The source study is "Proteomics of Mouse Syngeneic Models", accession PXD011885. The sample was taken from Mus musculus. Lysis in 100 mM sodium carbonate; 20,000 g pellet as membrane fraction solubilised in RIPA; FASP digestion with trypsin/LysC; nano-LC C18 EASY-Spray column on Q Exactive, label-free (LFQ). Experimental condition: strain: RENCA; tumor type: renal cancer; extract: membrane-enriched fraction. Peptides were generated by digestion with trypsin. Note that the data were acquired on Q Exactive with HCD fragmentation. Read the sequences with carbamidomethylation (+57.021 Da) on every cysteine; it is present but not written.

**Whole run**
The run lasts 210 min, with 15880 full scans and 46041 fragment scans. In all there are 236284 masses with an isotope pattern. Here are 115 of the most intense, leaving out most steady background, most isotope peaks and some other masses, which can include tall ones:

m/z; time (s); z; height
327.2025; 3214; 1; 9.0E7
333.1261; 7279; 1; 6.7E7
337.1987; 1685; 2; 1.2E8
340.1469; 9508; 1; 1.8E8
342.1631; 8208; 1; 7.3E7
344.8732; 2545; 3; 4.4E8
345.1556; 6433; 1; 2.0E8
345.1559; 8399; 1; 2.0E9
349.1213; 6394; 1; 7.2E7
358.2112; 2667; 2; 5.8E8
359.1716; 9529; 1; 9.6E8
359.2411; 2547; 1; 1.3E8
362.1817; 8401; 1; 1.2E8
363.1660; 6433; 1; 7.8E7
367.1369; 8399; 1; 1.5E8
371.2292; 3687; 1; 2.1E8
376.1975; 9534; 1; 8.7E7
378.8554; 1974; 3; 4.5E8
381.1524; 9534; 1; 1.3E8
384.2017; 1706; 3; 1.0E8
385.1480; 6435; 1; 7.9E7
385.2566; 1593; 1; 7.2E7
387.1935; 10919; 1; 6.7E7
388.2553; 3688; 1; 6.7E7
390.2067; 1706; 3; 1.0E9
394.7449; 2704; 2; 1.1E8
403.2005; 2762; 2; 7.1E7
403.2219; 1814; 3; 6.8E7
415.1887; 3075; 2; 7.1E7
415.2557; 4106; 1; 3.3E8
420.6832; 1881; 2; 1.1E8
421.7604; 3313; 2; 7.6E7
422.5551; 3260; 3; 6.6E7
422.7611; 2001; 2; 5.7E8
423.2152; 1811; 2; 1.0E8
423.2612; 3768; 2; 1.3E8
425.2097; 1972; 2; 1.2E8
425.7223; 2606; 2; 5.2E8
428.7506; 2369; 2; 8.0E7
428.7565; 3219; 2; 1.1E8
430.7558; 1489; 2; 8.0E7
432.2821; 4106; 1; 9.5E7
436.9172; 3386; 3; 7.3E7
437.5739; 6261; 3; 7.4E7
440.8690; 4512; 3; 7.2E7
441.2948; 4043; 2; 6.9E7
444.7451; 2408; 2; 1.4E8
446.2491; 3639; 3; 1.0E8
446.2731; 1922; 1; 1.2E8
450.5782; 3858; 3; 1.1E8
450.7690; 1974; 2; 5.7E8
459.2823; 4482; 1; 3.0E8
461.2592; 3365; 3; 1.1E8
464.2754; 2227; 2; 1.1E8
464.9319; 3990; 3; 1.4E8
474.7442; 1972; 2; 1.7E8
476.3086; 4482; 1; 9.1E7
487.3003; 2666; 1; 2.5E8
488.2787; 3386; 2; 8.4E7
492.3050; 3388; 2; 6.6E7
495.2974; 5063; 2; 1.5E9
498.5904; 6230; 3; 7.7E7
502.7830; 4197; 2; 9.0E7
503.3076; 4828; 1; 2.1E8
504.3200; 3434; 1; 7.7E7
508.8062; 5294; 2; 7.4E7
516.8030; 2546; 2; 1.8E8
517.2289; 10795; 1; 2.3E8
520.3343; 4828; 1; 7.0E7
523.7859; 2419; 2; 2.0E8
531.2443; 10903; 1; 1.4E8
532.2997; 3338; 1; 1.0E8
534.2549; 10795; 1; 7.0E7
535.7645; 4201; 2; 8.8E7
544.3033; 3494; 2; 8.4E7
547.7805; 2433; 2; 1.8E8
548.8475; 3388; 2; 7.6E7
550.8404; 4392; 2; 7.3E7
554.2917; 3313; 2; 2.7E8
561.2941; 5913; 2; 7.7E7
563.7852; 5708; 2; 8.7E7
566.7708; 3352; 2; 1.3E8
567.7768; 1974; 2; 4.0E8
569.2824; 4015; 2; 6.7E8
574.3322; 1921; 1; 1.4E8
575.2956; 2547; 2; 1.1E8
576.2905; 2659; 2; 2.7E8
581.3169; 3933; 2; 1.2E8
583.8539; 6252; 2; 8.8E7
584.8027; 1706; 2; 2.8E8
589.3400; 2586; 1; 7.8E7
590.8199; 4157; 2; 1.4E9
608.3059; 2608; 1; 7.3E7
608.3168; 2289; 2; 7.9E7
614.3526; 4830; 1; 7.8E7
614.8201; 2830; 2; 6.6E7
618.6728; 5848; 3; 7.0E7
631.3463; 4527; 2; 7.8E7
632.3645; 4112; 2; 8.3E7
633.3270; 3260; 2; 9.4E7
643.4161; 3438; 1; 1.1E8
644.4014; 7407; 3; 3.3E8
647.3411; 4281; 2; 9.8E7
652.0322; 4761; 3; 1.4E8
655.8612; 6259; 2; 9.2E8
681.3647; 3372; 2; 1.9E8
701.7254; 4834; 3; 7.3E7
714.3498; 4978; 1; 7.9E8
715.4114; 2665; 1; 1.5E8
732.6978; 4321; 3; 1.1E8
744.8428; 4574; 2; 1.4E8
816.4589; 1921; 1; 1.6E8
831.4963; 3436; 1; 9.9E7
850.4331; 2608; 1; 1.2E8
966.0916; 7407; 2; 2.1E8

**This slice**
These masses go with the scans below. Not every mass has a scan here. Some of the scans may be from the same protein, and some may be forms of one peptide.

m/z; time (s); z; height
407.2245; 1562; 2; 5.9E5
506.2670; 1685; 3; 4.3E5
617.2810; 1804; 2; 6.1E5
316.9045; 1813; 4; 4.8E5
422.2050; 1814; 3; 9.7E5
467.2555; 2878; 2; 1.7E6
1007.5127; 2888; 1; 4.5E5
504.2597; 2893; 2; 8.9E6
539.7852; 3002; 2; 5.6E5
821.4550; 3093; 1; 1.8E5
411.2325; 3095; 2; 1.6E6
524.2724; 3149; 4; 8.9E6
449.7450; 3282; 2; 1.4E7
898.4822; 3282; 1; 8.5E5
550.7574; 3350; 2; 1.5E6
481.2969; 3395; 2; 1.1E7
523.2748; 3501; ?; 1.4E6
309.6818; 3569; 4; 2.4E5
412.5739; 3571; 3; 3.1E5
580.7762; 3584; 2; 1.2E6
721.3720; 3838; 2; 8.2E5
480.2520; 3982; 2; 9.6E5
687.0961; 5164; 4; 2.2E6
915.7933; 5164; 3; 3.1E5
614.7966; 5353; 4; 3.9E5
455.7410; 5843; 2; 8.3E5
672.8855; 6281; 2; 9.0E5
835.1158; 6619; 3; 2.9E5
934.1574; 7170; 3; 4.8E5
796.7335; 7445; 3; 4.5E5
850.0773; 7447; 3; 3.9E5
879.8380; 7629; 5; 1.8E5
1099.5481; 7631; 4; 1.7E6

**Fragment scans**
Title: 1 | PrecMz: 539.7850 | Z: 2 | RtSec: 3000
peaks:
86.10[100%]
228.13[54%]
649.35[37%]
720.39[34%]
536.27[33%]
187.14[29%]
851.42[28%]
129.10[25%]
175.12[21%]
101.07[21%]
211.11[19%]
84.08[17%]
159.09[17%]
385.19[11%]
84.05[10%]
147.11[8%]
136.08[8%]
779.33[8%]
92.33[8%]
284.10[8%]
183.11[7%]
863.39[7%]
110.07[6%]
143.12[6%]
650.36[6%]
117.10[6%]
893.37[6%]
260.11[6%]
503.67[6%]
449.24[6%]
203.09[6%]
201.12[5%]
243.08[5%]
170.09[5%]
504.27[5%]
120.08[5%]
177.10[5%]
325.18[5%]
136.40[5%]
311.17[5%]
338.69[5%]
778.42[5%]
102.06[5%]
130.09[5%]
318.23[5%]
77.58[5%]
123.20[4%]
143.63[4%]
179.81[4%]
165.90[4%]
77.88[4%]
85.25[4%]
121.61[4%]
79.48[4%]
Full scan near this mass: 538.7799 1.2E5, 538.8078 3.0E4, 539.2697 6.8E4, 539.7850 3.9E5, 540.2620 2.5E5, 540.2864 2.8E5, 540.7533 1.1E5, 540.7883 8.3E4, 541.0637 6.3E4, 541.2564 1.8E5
Call: LNMALSSSQK
Conf.: 99%
Other candidates: none found
Source protein: Golgb1 protein (Golgb1, B2RWW2)
Ion assignments: 84.05 [imm. Q-NH3], 84.08 [imm. K-NH3], 86.10 [imm. L/I], 101.07 [imm. Q], 129.10 [y1-H2O], 130.09 [y1-NH3], 147.11 [y1], 183.11 [int(LS-H2O)], 201.12 [int(LS)], 203.09 [int(MA)], 211.11 [b2-NH3], 228.13 [b2], 325.18 [y6++], 449.24 [y4], 536.27 [y5], 649.35 [y6], 720.39 [y7], 851.42 [y8]

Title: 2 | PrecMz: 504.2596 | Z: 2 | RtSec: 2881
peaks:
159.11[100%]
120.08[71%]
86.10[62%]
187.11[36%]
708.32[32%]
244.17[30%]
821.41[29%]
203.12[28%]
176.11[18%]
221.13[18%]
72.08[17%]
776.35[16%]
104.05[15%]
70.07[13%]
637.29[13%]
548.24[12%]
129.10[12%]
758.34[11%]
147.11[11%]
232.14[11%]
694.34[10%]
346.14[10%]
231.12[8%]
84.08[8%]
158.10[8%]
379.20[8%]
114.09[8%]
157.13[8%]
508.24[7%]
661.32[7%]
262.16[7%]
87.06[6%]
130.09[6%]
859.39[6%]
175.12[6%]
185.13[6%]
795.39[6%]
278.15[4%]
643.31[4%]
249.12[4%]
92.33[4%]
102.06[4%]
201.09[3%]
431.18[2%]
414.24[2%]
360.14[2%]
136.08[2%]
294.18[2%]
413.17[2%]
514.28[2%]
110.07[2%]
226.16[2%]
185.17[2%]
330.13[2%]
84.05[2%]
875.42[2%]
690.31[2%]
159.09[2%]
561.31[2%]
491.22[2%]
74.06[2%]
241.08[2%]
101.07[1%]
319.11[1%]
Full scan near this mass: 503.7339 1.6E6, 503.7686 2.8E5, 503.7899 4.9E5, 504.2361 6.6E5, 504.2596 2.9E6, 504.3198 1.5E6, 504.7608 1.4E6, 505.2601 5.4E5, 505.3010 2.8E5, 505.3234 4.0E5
Call: SVIAEETMK
Conf.: 99%
Other candidates: none found
Source protein: Solute carrier organic anion transporter family member 2A1 (Slco2a1, Q9EPT5)
Ion assignments: 72.08 [imm. V], 74.06 [imm. T], 84.05 [imm. E-H2O], 84.08 [imm. K-NH3], 86.10 [imm. L/I], 102.06 [imm. E], 104.05 [imm. M], 129.10 [y1-H2O], 130.09 [y1-NH3], 147.11 [y1], 157.13 [int(IA-CO)], 159.11 [a2], 185.13 [int(IA)], 187.11 [b2], 201.09 [int(AE)], 278.15 [y2], 330.13 [int(AEE)], 360.14 [int(EET)], 379.20 [y3], 431.18 [int(AEET)], 508.24 [y4], 637.29 [y5], 690.31 [y6-H2O], 708.32 [y6], 821.41 [y7]

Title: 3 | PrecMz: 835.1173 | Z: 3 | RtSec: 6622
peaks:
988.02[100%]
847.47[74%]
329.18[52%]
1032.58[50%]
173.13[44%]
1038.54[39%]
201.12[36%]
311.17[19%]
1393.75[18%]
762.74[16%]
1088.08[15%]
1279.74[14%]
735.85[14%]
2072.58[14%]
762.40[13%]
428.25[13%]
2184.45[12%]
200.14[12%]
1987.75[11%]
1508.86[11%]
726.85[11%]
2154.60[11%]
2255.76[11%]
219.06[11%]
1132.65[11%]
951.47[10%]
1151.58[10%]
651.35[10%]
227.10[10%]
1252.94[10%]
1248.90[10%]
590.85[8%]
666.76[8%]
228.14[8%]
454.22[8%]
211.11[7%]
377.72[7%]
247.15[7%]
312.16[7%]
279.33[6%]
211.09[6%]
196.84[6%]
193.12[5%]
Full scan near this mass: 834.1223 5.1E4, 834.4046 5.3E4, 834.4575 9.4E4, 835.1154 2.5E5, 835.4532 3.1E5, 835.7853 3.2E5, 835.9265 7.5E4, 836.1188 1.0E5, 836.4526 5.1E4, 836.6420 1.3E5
Call: TVQVTPENLQDFVGKPVFTVER
Conf.: 90%
Other candidates: none found
Source protein: Lon protease homolog, mitochondrial (Lonp1, Q8CGK3)
Ion assignments: 173.13 [a2], 200.14 [int(VQ-CO)], 201.12 [b2], 227.10 [int(PE)], 228.14 [int(VQ)], 311.17 [b3-H2O], 312.16 [b3-NH3], 329.18 [b3], 428.25 [b4], 651.35 [y5], 847.47 [y7], 988.02 [y17++], 1032.58 [y9], 1038.54 [y18++], 1088.08 [y19++], 1393.75 [y12]

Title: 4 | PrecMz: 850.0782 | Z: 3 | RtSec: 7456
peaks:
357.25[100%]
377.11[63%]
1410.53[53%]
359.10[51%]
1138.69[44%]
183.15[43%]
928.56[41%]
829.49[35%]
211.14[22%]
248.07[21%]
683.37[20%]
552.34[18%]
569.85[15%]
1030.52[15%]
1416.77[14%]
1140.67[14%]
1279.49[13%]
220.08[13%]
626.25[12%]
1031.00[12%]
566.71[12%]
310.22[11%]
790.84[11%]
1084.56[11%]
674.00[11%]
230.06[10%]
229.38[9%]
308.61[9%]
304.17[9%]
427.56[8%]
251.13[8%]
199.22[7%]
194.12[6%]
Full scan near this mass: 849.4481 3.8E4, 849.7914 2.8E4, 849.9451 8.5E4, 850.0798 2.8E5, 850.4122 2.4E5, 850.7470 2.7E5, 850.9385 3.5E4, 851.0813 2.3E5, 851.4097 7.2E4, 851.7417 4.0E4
Call: CSEICGSNHSFMPIVLEMVPLK
Conf.: 90%
Other candidates: none found
Source protein: Cytochrome c oxidase subunit 2 (Mtco2, P00405)
Ion assignments: 183.15 [int(PI-CO)], 211.14 [int(PI)], 220.08 [a2], 230.06 [b2-H2O], 248.07 [b2], 310.22 [int(PIV)], 357.25 [y3], 359.10 [b3-H2O], 377.11 [b3], 552.34 [int(PIVLE)], 566.71 [b10++], 569.85 [y10++], 829.49 [y7], 928.56 [y8], 1138.69 [y10], 1279.49 [b11], 1410.53 [b12]

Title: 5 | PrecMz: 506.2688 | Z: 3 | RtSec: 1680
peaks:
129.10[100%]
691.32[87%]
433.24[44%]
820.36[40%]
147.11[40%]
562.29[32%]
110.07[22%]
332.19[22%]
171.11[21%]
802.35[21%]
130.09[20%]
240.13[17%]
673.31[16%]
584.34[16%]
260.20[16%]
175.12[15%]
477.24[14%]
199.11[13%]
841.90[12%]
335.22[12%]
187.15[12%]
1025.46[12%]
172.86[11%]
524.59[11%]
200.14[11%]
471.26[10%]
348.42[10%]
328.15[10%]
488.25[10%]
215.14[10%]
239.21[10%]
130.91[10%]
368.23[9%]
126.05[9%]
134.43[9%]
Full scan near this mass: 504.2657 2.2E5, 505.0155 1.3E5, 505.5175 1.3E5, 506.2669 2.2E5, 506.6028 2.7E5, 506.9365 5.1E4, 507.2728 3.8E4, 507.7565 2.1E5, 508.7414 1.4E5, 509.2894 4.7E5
Call: KKPTELEEETNAK
Conf.: 99%
Other candidates: none found
Source protein: Golgb1 protein (Golgb1, B2RWW2)
Ion assignments: 129.10 [b2++], 130.09 [y1-NH3], 147.11 [y1], 171.11 [int(PT-CO)], 199.11 [int(PT)], 200.14 [y2-H2O], 328.15 [int(PTE)], 332.19 [y3], 433.24 [y4], 562.29 [y5], 584.34 [b5], 673.31 [y6-H2O], 691.32 [y6], 802.35 [y7-H2O], 820.36 [y7]

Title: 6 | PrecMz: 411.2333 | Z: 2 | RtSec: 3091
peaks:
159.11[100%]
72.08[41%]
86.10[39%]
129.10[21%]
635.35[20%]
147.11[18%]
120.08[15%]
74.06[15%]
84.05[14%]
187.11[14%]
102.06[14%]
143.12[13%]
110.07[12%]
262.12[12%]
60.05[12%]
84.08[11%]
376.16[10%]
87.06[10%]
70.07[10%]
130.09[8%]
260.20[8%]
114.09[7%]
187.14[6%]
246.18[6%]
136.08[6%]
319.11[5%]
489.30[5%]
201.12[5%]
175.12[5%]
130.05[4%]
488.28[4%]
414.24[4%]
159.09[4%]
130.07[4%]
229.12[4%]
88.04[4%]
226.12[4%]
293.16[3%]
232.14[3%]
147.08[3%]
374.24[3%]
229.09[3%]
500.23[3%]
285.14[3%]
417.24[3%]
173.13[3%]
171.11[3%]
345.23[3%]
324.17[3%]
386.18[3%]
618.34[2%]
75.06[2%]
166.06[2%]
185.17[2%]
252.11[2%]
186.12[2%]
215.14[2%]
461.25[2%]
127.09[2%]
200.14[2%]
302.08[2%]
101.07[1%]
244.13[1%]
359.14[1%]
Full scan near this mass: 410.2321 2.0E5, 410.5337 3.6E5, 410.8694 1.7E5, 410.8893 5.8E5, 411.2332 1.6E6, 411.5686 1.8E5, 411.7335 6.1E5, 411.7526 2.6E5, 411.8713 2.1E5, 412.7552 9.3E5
Call: SVFNNIK
Conf.: 98%
Other candidates: none found
Source protein: Solute carrier organic anion transporter family member 2A1 (Slco2a1, Q9EPT5)
Ion assignments: 60.05 [a1], 72.08 [imm. V], 84.08 [imm. K-NH3], 86.10 [imm. L/I], 87.06 [imm. N], 120.08 [imm. F], 129.10 [y1-H2O], 130.09 [y1-NH3], 147.11 [y1], 159.11 [a2], 187.11 [b2], 229.09 [int(NN)], 260.20 [y2], 262.12 [int(FN)], 374.24 [y3], 376.16 [int(FNN)], 488.28 [y4], 635.35 [y5]

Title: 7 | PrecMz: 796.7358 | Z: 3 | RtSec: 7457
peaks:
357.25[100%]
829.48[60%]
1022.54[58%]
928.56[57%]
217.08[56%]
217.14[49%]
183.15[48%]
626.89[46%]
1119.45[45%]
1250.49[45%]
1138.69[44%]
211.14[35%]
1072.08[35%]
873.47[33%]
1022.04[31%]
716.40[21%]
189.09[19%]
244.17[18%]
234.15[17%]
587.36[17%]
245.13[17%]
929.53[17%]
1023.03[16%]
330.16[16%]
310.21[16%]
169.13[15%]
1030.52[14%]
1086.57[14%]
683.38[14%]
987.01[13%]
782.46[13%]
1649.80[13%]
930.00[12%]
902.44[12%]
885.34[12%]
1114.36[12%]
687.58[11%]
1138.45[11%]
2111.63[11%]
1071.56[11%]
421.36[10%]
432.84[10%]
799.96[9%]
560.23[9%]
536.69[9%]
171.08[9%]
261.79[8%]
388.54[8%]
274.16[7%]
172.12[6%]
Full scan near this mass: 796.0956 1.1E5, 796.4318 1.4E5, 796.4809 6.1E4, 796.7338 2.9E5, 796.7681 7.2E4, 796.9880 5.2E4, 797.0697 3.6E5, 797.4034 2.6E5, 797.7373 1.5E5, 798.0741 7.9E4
Against scan 4, the neutral mass is about 160.03 Da lighter. The two peak together, so the shorter may have broken off the longer in the ion source. Shared peaks include scan 4's y3, y7, y8 and y10. Moved by the same mass: scan 4's b3 to 217.08 (b2 here), b11 to 1119.45 (b10 here), b12 to 1250.49 (b11 here).
Call: SEICGSNHSFMPIVLEMVPLK
Conf.: 99%
Other candidates: none found
Source protein: Cytochrome c oxidase subunit 2 (Mtco2, P00405)
Ion assignments: 183.15 [int(PI-CO)], 189.09 [a2], 211.14 [int(PI)], 217.08 [b2], 310.21 [int(PIV)], 330.16 [b3], 357.25 [y3], 560.23 [b10++], 587.36 [y5], 683.38 [int(PIVLEM)], 716.40 [y6], 829.48 [y7], 885.34 [b8], 928.56 [y8], 1086.57 [y19++], 1119.45 [b10], 1138.69 [y10], 1250.49 [b11]

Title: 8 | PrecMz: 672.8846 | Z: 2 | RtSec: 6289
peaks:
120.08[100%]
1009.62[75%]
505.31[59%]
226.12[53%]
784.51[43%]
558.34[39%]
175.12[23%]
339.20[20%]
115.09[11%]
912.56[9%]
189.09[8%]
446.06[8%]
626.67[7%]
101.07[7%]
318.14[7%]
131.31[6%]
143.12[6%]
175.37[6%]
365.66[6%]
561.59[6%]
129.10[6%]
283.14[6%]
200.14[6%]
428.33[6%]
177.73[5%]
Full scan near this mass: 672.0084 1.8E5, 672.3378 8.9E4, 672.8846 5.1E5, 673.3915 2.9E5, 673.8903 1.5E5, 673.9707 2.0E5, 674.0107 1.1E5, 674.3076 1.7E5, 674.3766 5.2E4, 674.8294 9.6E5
Call: TSFPQILGQVVR
Conf.: 90%
Other candidates: none found
Source protein: GPI inositol-deacylase (Pgap1, Q3UUQ7)
Ion assignments: 101.07 [imm. Q], 120.08 [imm. F], 175.12 [y1], 189.09 [b2], 226.12 [int(PQ)], 318.14 [b3-H2O], 339.20 [int(PQI)], 505.31 [y9++], 558.34 [y5], 784.51 [y7], 912.56 [y8], 1009.62 [y9]

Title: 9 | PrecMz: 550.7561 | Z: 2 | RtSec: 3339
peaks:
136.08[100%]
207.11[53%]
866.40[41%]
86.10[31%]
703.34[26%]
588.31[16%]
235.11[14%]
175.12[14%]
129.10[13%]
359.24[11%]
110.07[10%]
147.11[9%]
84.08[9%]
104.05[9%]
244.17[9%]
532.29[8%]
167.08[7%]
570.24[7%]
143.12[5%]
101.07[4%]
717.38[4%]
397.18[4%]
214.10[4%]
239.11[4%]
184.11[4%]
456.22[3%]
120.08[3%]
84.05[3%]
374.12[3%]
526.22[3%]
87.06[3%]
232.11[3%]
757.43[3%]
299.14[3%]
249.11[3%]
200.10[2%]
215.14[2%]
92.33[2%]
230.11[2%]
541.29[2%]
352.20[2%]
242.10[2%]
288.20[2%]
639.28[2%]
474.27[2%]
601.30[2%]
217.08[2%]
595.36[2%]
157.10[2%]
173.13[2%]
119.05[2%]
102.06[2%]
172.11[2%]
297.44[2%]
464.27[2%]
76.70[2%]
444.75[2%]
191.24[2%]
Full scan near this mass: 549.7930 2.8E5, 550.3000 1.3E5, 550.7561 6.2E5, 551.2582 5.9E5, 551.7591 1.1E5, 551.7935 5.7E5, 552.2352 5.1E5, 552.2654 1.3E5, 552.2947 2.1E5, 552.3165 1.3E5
Call: AYYDNDALR
Conf.: 99%
Other candidates: none found
Source protein: Solute carrier organic anion transporter family member 2A1 (Slco2a1, Q9EPT5)
Ion assignments: 86.10 [imm. L/I], 87.06 [imm. N], 136.08 [imm. Y], 175.12 [y1], 207.11 [a2], 235.11 [b2], 288.20 [y2], 359.24 [y3], 474.27 [y4], 588.31 [y5], 703.34 [y6], 866.40 [y7]

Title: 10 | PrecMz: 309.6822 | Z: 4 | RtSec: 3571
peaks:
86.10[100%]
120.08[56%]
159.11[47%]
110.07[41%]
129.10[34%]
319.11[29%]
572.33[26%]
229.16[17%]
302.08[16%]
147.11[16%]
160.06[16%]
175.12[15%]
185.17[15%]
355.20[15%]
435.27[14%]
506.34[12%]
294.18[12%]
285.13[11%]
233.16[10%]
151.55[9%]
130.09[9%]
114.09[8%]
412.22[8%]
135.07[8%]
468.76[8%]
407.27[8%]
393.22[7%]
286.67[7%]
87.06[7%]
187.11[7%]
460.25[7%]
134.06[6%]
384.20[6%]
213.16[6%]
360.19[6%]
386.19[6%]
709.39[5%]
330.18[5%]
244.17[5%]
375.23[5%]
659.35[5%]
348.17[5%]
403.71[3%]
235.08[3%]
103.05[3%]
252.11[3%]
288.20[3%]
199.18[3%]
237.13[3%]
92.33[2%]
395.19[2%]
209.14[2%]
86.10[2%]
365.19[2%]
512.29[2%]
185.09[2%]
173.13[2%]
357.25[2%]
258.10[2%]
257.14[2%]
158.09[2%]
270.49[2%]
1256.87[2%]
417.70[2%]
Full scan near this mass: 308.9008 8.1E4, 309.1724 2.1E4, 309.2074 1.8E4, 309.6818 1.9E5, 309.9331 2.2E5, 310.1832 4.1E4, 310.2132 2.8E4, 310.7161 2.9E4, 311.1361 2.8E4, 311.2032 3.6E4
Call: LSVLNHHFIR
Conf.: 99%
Other candidates: none found
Source protein: GPI inositol-deacylase (Pgap1, Q3UUQ7)
Ion assignments: 86.10 [imm. L/I], 87.06 [imm. N], 110.07 [imm. H], 120.08 [imm. F], 158.09 [y1-NH3], 159.11 [int(SV-CO)], 173.13 [a2], 175.12 [y1], 185.17 [int(VL-CO)], 187.11 [int(SV)], 213.16 [int(VL)], 237.13 [y5+++], 252.11 [int(NH)], 285.13 [int(HF)], 286.67 [y4++], 288.20 [y2], 355.20 [y5++], 365.19 [int(LNH)], 403.71 [y6-NH3++], 412.22 [y6++], 435.27 [y3], 460.25 [y7-NH3++], 468.76 [y7++], 572.33 [y4], 709.39 [y5]

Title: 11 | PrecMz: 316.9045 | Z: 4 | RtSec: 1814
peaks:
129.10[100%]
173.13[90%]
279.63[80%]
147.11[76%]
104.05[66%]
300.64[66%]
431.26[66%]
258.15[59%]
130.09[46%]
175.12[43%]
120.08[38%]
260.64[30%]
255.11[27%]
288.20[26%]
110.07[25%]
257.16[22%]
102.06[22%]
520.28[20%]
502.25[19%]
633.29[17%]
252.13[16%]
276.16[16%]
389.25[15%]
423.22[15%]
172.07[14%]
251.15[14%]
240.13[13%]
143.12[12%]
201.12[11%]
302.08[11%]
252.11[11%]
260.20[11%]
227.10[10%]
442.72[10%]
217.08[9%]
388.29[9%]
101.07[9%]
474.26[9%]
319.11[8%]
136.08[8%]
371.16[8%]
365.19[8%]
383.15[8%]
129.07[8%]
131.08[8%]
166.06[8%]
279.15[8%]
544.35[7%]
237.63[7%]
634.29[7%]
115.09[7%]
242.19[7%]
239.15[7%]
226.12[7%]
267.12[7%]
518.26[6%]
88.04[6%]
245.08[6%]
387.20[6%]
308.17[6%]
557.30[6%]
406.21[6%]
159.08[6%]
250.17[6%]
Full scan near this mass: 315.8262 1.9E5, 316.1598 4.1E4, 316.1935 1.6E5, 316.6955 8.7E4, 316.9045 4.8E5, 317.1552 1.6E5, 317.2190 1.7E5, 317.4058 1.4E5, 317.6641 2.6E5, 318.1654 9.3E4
Call: IHNHMPEMQK
Conf.: 99%
Other candidates: none found
Source protein: Mitochondrial inner membrane protein OXA1L (Oxa1l, Q8BGA9)
Ion assignments: 101.07 [imm. Q], 102.06 [imm. E], 104.05 [imm. M], 110.07 [imm. H], 129.10 [y1-H2O], 130.09 [y1-NH3], 147.11 [y1], 251.15 [b2], 257.16 [y2-H2O], 258.15 [y2-NH3], 365.19 [b3], 383.15 [int(NHM)], 406.21 [y3], 474.26 [a4], 502.25 [b4], 633.29 [b5]

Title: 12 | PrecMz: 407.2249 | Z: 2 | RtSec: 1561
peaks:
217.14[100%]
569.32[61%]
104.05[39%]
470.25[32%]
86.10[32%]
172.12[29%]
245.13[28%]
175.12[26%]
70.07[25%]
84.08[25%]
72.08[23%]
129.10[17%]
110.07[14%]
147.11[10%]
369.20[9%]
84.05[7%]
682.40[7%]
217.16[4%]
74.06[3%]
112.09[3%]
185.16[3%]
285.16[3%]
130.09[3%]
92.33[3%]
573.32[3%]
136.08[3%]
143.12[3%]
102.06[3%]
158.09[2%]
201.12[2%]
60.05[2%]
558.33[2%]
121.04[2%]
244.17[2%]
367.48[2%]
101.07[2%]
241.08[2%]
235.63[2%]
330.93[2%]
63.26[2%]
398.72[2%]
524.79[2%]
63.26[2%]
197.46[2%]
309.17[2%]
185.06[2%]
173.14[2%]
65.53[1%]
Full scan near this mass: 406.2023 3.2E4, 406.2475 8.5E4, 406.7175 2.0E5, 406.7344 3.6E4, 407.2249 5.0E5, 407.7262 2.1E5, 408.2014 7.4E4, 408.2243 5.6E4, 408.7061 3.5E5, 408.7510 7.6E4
Call: MIVTGHR
Conf.: 99%
Other candidates: none found
Source protein: Lon protease homolog, mitochondrial (Lonp1, Q8CGK3)
Ion assignments: 72.08 [imm. V], 74.06 [imm. T], 86.10 [imm. L/I], 104.05 [imm. M], 110.07 [imm. H], 112.09 [imm. R-NH3], 158.09 [y1-NH3], 175.12 [y1], 201.12 [int(VT)], 217.14 [a2], 235.63 [y4++], 245.13 [b2], 285.16 [y5++], 369.20 [y3], 470.25 [y4], 569.32 [y5], 682.40 [y6]

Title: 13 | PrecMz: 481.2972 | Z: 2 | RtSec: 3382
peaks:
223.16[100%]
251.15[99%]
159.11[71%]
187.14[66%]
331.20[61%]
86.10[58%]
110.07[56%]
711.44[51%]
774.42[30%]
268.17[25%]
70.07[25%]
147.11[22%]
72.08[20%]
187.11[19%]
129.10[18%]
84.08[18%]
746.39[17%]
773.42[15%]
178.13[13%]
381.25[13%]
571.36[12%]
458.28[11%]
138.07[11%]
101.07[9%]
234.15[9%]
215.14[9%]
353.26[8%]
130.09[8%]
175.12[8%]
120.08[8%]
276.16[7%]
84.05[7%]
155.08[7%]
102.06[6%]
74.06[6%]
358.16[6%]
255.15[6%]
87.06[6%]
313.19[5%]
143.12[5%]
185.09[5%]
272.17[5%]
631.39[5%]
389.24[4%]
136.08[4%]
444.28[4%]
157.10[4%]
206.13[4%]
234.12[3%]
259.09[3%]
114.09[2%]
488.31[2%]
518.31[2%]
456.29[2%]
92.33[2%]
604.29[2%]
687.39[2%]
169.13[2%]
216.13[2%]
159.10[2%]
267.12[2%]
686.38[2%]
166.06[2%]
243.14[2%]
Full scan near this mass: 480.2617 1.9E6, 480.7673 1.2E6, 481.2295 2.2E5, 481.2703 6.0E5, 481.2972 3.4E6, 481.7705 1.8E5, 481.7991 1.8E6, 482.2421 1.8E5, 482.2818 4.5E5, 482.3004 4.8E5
Call: HLPGLLPSK
Conf.: 99%
Other candidates: none found
Source protein: Solute carrier organic anion transporter family member 2A1 (Slco2a1, Q9EPT5)
Ion assignments: 70.07 [imm. P], 84.08 [imm. K-NH3], 86.10 [imm. L/I], 110.07 [imm. H], 129.10 [y1-H2O], 130.09 [y1-NH3], 147.11 [y1], 155.08 [int(PG)], 157.10 [int(PS-CO)], 185.09 [int(PS)], 216.13 [y2-H2O], 223.16 [a2], 234.15 [y2], 251.15 [b2], 268.17 [int(LPG)], 313.19 [y3-H2O], 331.20 [y3], 381.25 [int(LPGL)], 444.28 [y4], 518.31 [b5], 631.39 [b6], 711.44 [y7]

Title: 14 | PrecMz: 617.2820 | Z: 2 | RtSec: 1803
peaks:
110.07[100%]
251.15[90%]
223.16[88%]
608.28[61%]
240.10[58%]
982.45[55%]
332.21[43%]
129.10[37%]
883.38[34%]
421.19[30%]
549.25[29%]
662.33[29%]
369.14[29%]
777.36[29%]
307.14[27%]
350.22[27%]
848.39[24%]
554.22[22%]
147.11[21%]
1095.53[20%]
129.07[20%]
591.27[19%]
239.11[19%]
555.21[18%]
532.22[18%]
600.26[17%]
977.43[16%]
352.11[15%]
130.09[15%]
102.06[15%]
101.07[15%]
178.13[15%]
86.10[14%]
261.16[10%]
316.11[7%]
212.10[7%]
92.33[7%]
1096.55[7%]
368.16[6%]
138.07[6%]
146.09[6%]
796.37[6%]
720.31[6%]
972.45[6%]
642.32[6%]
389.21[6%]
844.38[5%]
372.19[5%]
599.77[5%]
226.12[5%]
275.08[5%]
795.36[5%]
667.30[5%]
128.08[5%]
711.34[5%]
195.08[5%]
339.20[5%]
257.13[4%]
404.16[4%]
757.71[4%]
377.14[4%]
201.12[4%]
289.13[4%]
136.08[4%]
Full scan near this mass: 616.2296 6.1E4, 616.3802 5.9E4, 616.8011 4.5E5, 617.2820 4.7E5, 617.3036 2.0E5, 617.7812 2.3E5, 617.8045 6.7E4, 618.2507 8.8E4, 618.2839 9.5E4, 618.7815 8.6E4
Call: QQEADIQNCK
Conf.: 99%
Other candidates: none found
Source protein: Golgb1 protein (Golgb1, B2RWW2)
Ion assignments: 86.10 [imm. L/I], 101.07 [a1], 102.06 [imm. E], 129.10 [y1-H2O], 130.09 [y1-NH3], 147.11 [y1], 239.11 [b2-H2O], 240.10 [b2-NH3], 257.13 [b2], 275.08 [int(NC)], 289.13 [y2-H2O], 307.14 [y2], 316.11 [int(EAD)], 368.16 [b3-H2O], 369.14 [b3-NH3], 404.16 [y3-NH3], 421.19 [y3], 532.22 [y4-NH3], 549.25 [y4], 554.22 [b5-H2O], 608.28 [precursor-H2O++], 662.33 [y5], 667.30 [b6-H2O], 777.36 [y6], 795.36 [b7-H2O], 848.39 [y7]
Probable co-eluting peptide: HLVYESDQNK, charge 2, m/z 616.80; its peaks: 251.15 [b2], 350.22 [b3], 389.21 [y3], 591.27 [y5], 642.32 [b5], 720.31 [y6], 844.38 [b7], 883.38 [y7], 982.45 [y8], 1095.53 [y9]

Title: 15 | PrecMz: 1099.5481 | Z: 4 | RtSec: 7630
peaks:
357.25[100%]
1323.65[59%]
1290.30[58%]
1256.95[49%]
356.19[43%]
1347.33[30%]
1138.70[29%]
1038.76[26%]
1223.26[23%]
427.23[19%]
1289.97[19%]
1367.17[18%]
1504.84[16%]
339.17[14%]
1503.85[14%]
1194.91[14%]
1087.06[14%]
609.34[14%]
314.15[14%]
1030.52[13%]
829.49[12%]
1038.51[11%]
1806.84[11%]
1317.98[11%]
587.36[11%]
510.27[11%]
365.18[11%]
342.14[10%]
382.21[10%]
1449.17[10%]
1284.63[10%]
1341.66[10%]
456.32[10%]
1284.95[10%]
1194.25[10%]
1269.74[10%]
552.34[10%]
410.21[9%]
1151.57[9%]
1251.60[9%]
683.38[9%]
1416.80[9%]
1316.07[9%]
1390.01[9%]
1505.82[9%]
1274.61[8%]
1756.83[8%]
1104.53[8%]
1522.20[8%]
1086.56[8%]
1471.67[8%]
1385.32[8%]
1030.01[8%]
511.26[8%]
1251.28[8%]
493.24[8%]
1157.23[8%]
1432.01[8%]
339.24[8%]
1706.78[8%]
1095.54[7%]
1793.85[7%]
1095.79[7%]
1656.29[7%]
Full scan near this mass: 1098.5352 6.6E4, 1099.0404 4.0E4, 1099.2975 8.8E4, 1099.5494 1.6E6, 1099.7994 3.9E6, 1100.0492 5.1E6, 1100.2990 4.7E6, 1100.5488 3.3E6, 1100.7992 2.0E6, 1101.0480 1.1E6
Relative to scan 4, this peptide measures about 1846.95 Da heavier. Shared peaks include scan 4's y3, y7 and y10.
Call: LNQATVTSNRPGLFYGQCSEICGSNHSFMPIVLEMVPLK
Conf.: 99%
Other candidates: none found
Source protein: Cytochrome c oxidase subunit 2 (Mtco2, P00405)
Ion assignments: 314.15 [int(NQA)], 339.17 [b3-NH3], 339.24 [y3-H2O], 356.19 [b3], 357.25 [y3], 410.21 [b4-NH3], 427.23 [b4], 456.32 [y4], 510.27 [b5-H2O], 511.26 [b5-NH3], 552.34 [int(PIVLE)], 587.36 [y5], 609.34 [b6-H2O], 683.38 [int(PIVLEM)], 829.49 [y7], 1030.01 [y18++], 1030.52 [y18++ isotope], 1086.56 [y19++], 1087.06 [y19++ isotope], 1138.70 [y10], 1194.25 [y31+++], 1223.26 [y32+++], 1256.95 [y33+++], 1269.74 [y11], 1274.61 [y22++], 1289.97 [y34+++], 1290.30 [y34+++ isotope], 1323.65 [y35+++], 1347.33 [y36+++], 1390.01 [y37+++], 1416.80 [y12], 1503.85 [y13], 1504.84 [y13 isotope], 1522.20 [y26++]

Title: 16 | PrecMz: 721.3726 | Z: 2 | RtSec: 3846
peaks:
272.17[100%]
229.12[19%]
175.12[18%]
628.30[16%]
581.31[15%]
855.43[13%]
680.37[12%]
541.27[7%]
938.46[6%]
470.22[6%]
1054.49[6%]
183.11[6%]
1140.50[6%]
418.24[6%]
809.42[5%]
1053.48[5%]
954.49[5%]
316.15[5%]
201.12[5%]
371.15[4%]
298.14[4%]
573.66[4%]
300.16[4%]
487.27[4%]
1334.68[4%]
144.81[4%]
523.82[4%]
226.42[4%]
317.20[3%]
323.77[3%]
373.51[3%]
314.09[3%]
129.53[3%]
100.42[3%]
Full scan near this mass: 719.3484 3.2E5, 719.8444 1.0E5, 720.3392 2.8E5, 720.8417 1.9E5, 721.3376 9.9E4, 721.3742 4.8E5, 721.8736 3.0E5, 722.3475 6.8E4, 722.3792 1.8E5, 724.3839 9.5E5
Call: VDTATVNLSPGDPR
Conf.: 95%
Other candidates: none found
Source protein: Solute carrier organic anion transporter family member 2A1 (Slco2a1, Q9EPT5)
Ion assignments: 175.12 [y1], 183.11 [int(TV-H2O)], 201.12 [int(TV)], 272.17 [y2], 298.14 [b3-H2O], 316.15 [b3], 470.22 [b5-H2O], 541.27 [y5], 628.30 [y6], 855.43 [y8], 954.49 [y9]

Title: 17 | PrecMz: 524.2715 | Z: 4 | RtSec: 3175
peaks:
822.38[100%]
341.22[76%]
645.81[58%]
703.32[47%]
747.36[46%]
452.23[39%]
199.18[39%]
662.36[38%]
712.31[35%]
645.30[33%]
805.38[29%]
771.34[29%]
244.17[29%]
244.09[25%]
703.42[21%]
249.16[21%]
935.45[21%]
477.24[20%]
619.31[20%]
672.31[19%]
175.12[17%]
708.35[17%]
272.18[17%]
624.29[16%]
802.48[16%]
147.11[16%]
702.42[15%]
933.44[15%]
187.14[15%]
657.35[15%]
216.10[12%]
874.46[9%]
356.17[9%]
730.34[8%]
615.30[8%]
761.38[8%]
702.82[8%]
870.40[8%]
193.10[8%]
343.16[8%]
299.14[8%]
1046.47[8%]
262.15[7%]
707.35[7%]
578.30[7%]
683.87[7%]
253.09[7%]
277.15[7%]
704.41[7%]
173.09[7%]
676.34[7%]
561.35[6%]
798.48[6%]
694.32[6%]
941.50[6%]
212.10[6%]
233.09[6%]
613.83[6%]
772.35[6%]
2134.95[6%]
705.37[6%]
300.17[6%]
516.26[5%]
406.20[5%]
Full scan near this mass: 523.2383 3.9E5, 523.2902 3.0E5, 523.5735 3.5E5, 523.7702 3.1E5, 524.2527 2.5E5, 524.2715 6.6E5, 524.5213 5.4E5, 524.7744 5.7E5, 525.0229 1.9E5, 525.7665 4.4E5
Call: QTFTHNPLLQHDPSHPPK
Conf.: 90%
Other candidates: none found
Source protein: Mitochondrial inner membrane protein OXA1L (Oxa1l, Q8BGA9)
Ion assignments: 147.11 [y1], 212.10 [b2-H2O], 244.17 [y2], 299.14 [b5-H2O++], 341.22 [y3], 356.17 [b6-H2O++], 516.26 [int(PSHPP)], 578.30 [y10++], 615.30 [b5], 662.36 [y6], 708.35 [b12-NH3++], 712.31 [b6-NH3]

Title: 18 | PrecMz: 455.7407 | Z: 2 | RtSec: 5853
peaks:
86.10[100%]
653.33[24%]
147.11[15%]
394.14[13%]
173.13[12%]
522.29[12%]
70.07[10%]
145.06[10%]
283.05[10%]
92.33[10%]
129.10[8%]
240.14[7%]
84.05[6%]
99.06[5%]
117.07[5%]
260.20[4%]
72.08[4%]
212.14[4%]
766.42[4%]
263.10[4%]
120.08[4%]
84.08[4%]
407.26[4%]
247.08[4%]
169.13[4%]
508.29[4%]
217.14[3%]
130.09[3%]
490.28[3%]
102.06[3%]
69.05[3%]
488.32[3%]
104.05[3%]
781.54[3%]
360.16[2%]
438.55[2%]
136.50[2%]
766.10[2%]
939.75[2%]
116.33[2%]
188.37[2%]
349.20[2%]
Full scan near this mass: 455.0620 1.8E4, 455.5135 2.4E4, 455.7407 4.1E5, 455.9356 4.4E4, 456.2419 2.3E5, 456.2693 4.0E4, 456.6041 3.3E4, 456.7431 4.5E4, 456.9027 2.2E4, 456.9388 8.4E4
Call: GSLMDFIK
Conf.: 99%
Other candidates: none found
Source protein: Solute carrier organic anion transporter family member 2A1 (Slco2a1, Q9EPT5)
Ion assignments: 84.08 [imm. K-NH3], 86.10 [imm. L/I], 104.05 [imm. M], 117.07 [a2], 120.08 [imm. F], 129.10 [y1-H2O], 130.09 [y1-NH3], 145.06 [b2], 147.11 [y1], 240.14 [b3-H2O], 247.08 [int(MD)], 260.20 [y2], 263.10 [int(DF)], 360.16 [int(LMD)], 394.14 [int(MDF)], 407.26 [y3], 522.29 [y4], 653.33 [y5], 766.42 [y6]

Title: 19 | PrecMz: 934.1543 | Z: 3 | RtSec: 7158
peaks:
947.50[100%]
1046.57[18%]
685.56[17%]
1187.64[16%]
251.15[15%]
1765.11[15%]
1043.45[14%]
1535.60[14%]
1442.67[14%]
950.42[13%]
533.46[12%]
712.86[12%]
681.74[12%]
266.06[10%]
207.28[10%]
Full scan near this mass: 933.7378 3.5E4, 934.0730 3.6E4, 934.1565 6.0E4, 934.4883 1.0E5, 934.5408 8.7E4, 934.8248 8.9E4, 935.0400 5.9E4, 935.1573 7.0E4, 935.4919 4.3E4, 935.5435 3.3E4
Call: LHIPWSYEDSLTIAQVPSSTDISLK
Conf.: 60%
Other candidates: something unlisted (prob. 40%)
Source protein: GPI inositol-deacylase (Pgap1, Q3UUQ7), if the peptide is right
Ion assignments: 251.15 [b2], 712.86 [b12-H2O++], 947.50 [y9], 1046.57 [y10], 1442.67 [b12]

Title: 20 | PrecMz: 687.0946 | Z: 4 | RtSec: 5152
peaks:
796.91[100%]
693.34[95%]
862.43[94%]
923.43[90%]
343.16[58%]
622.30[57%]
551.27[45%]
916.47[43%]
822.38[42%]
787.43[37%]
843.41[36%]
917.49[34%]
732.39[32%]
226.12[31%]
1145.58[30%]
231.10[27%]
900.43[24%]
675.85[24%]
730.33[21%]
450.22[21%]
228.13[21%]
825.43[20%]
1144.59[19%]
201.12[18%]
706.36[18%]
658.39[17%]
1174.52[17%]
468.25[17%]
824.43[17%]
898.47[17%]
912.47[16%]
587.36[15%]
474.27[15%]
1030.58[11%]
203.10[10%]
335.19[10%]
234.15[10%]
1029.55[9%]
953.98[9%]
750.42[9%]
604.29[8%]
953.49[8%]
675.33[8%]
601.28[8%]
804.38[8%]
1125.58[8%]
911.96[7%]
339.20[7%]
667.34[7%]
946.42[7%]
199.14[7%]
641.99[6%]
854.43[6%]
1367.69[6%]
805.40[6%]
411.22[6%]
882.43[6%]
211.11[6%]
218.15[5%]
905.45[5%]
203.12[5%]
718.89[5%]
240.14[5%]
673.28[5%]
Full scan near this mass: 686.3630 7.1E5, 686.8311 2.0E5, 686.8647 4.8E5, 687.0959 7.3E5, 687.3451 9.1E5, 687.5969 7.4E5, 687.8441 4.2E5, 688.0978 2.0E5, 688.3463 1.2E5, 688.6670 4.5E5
Call: KEVEDELGPKPQLEMVTEAATDTSK
Conf.: 99%
Other candidates: none found
Source protein: Lon protease homolog, mitochondrial (Lonp1, Q8CGK3)
Ion assignments: 201.12 [int(VT)], 203.10 [int(TE-CO)], 226.12 [int(PQ)], 231.10 [int(TE)], 234.15 [y2], 240.14 [b2-H2O], 335.19 [y3], 339.20 [b3-H2O], 450.22 [y4], 468.25 [b4-H2O], 551.27 [y5], 601.28 [b5], 604.29 [y6-H2O], 622.30 [y6], 641.99 [b17+++], 667.34 [b12-NH3++], 675.33 [y7-H2O], 675.85 [b12++], 693.34 [y7], 730.33 [b6], 732.39 [b13++], 796.91 [b14++], 822.38 [y8], 843.41 [b7], 862.43 [b15++], 882.43 [b8-H2O], 900.43 [b8], 911.96 [b16++], 923.43 [y9], 953.49 [b17-H2O++], 953.98 [b17-NH3++], 1125.58 [b10]
Probable co-eluting peptide: LNDLEEALQQAK, charge 2, m/z 686.36; its peaks: 218.15 [y2], 228.13 [b2], 343.16 [b3], 474.27 [y4], 658.39 [y6], 787.43 [y7], 916.47 [y8], 1144.59 [y10]

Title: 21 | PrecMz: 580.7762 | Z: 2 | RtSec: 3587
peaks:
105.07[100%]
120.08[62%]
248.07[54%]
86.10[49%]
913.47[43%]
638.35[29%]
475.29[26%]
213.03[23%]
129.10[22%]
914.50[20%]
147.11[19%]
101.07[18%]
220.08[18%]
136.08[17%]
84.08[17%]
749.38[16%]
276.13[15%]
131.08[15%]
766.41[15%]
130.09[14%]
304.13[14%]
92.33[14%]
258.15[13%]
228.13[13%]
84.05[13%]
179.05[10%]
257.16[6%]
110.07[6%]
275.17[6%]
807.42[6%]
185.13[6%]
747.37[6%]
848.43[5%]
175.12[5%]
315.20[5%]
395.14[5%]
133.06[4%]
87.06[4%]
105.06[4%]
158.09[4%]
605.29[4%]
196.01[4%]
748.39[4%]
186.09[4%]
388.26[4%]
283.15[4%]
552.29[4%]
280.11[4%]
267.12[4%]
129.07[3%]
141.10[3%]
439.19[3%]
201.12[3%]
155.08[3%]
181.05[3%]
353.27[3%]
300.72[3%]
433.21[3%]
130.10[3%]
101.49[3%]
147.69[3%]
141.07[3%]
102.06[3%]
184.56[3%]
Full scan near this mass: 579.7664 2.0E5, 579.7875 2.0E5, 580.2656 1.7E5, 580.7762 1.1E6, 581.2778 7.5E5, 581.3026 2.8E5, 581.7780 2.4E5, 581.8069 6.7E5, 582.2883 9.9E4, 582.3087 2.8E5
Call: SCFQYSIQK
Conf.: 99%
Other candidates: none found
Source protein: Isocitrate dehydrogenase [NADP], mitochondrial (Idh2, P54071)
Ion assignments: 84.05 [imm. Q-NH3], 84.08 [imm. K-NH3], 86.10 [imm. L/I], 101.07 [imm. Q], 120.08 [imm. F], 129.10 [y1-H2O], 130.09 [y1-NH3], 136.08 [imm. Y], 147.11 [y1], 201.12 [int(SI)], 220.08 [a2], 248.07 [b2], 257.16 [y2-H2O], 258.15 [y2-NH3], 275.17 [y2], 276.13 [int(FQ)], 388.26 [y3], 395.14 [b3], 475.29 [y4], 638.35 [y5], 748.39 [y6-H2O], 749.38 [y6-NH3], 766.41 [y6], 913.47 [y7]

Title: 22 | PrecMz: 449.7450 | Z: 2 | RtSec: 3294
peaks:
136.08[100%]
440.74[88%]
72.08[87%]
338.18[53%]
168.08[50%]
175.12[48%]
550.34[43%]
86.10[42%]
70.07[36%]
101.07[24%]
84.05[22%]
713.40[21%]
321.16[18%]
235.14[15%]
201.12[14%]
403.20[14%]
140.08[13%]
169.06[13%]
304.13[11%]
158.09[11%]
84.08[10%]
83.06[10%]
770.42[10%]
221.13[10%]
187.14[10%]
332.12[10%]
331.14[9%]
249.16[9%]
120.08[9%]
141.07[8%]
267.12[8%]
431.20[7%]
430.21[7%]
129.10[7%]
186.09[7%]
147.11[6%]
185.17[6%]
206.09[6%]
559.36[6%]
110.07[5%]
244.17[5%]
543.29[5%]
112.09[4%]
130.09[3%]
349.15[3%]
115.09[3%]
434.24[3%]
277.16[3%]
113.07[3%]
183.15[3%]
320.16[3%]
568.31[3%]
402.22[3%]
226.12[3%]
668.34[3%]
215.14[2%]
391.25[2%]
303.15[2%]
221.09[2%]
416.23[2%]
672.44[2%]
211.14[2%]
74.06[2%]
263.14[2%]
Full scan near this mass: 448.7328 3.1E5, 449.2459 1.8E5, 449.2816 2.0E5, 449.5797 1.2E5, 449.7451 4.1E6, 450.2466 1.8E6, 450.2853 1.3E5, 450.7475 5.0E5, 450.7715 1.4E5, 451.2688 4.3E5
Call: QGYVIYR
Conf.: 99%
Other candidates: none found
Source protein: Large ribosomal subunit protein eL15 (Rpl15, Q9CZM2)
Ion assignments: 72.08 [imm. V], 84.05 [imm. Q-NH3], 86.10 [imm. L/I], 101.07 [a1], 112.09 [imm. R-NH3], 136.08 [imm. Y], 158.09 [a2], 168.08 [b2-H2O], 169.06 [b2-NH3], 175.12 [y1], 186.09 [b2], 221.09 [int(GY)], 235.14 [int(YV-CO)], 249.16 [int(IY-CO)], 263.14 [int(YV)], 277.16 [int(IY)], 320.16 [int(GYV)], 321.16 [a3], 331.14 [b3-H2O], 332.12 [b3-NH3], 338.18 [y2], 349.15 [b3], 430.21 [b4-H2O], 431.20 [b4-NH3], 434.24 [y3-NH3], 440.74 [precursor-H2O++], 543.29 [b5-H2O], 550.34 [y4], 713.40 [y5], 770.42 [y6]

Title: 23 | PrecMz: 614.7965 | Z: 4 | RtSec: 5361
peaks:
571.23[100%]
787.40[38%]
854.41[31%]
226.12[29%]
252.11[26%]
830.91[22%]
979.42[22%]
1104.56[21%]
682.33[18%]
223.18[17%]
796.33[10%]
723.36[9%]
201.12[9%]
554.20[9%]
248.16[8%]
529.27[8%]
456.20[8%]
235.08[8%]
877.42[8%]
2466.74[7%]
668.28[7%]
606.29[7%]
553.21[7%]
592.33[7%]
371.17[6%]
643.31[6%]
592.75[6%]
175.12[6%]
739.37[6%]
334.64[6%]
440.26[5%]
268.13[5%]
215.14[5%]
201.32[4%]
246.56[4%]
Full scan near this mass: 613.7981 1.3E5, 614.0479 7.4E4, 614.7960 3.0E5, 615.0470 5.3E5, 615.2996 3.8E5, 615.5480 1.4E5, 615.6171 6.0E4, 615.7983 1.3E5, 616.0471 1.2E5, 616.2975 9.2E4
Call: NHGFDPQSPLCVHIMMSGTVTK
Conf.: 99%
Other candidates: none found
Source protein: Protein CREG1 (Creg1, O88668)
Ion assignments: 201.12 [int(TV)], 226.12 [int(PQ)], 235.08 [b2-NH3], 248.16 [y2], 252.11 [b2], 334.64 [b6++], 371.17 [int(PLC)], 456.20 [b4], 553.21 [b5-H2O], 554.20 [b5-NH3], 571.23 [b5], 592.33 [y6], 668.28 [b6], 682.33 [y12++], 723.36 [y7], 787.40 [y14++], 796.33 [b7], 830.91 [y15++], 854.41 [y8], 1104.56 [y10]

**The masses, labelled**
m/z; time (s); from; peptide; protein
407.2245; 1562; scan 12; MIVTGHR; Lonp1
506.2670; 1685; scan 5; KKPTELEEETNAK; Golgb1
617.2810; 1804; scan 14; QQEADIQNCK; Golgb1
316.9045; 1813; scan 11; IHNHMPEMQK; Oxa1l
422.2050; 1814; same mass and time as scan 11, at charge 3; IHNHMPEMQK; Oxa1l
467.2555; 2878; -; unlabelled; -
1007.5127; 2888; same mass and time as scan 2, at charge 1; SVIAEETMK; Slco2a1
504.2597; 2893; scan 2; SVIAEETMK; Slco2a1
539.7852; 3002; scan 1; LNMALSSSQK; Golgb1
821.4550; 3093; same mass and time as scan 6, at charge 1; SVFNNIK; Slco2a1
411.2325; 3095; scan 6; SVFNNIK; Slco2a1
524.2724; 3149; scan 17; QTFTHNPLLQHDPSHPPK; Oxa1l
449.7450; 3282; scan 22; QGYVIYR; Rpl15
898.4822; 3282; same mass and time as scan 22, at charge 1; QGYVIYR; Rpl15
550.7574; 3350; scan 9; AYYDNDALR; Slco2a1
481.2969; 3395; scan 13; HLPGLLPSK; Slco2a1
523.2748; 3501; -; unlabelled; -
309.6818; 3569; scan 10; LSVLNHHFIR; Pgap1
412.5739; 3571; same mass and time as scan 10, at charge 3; LSVLNHHFIR; Pgap1
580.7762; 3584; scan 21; SCFQYSIQK; Idh2
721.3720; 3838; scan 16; VDTATVNLSPGDPR; Slco2a1
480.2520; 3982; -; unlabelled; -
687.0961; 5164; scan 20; KEVEDELGPKPQLEMVTEAATDTSK; Lonp1
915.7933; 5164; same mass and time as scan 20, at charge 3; KEVEDELGPKPQLEMVTEAATDTSK; Lonp1
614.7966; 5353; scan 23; NHGFDPQSPLCVHIMMSGTVTK; Creg1
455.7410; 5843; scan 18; GSLMDFIK; Slco2a1
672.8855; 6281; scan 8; TSFPQILGQVVR; Pgap1
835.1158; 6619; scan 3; TVQVTPENLQDFVGKPVFTVER; Lonp1
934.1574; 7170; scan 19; LHIPWSYEDSLTIAQVPSSTDISLK (uncertain); Pgap1, if the peptide is right
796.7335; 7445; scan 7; SEICGSNHSFMPIVLEMVPLK; Mtco2
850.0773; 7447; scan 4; CSEICGSNHSFMPIVLEMVPLK; Mtco2
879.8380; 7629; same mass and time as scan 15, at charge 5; LNQATVTSNRPGLFYGQCSEICGSNHSFMPIVLEMVPLK; Mtco2
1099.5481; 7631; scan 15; LNQATVTSNRPGLFYGQCSEICGSNHSFMPIVLEMVPLK; Mtco2

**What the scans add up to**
- Scans 1, 5 and 14: 3 peptides of Golgb1 protein (Golgb1, B2RWW2). These scans cover residues 1455-1467, 2332-2341 and 2625-2634 of its 3238 residues.
- Scans 2, 6, 9, 13, 16 and 18: 6 peptides of Solute carrier organic anion transporter family member 2A1 (Slco2a1, Q9EPT5). These scans cover residues 26-32, 146-154, 239-252, 289-297, 305-312 and 594-602 of its 643 residues.
- Scans 3, 12 and 20: 3 peptides of Lon protease homolog, mitochondrial (Lonp1, Q8CGK3). These scans cover residues 194-200, 233-257 and 723-744 of its 949 residues.
- Scans 4, 7 and 15: 3 peptides of Cytochrome c oxidase subunit 2 (Mtco2, P00405). These scans cover residues 179-217 of its 227 residues.
- Scans 8 and 10: 2 peptides of GPI inositol-deacylase (Pgap1, Q3UUQ7). These scans cover residues 318-327 and 581-592 of its 922 residues. Scan 19 may belong here too.
- Scans 11 and 17: 2 peptides of Mitochondrial inner membrane protein OXA1L (Oxa1l, Q8BGA9). These scans cover residues 164-173 and 394-411 of its 433 residues.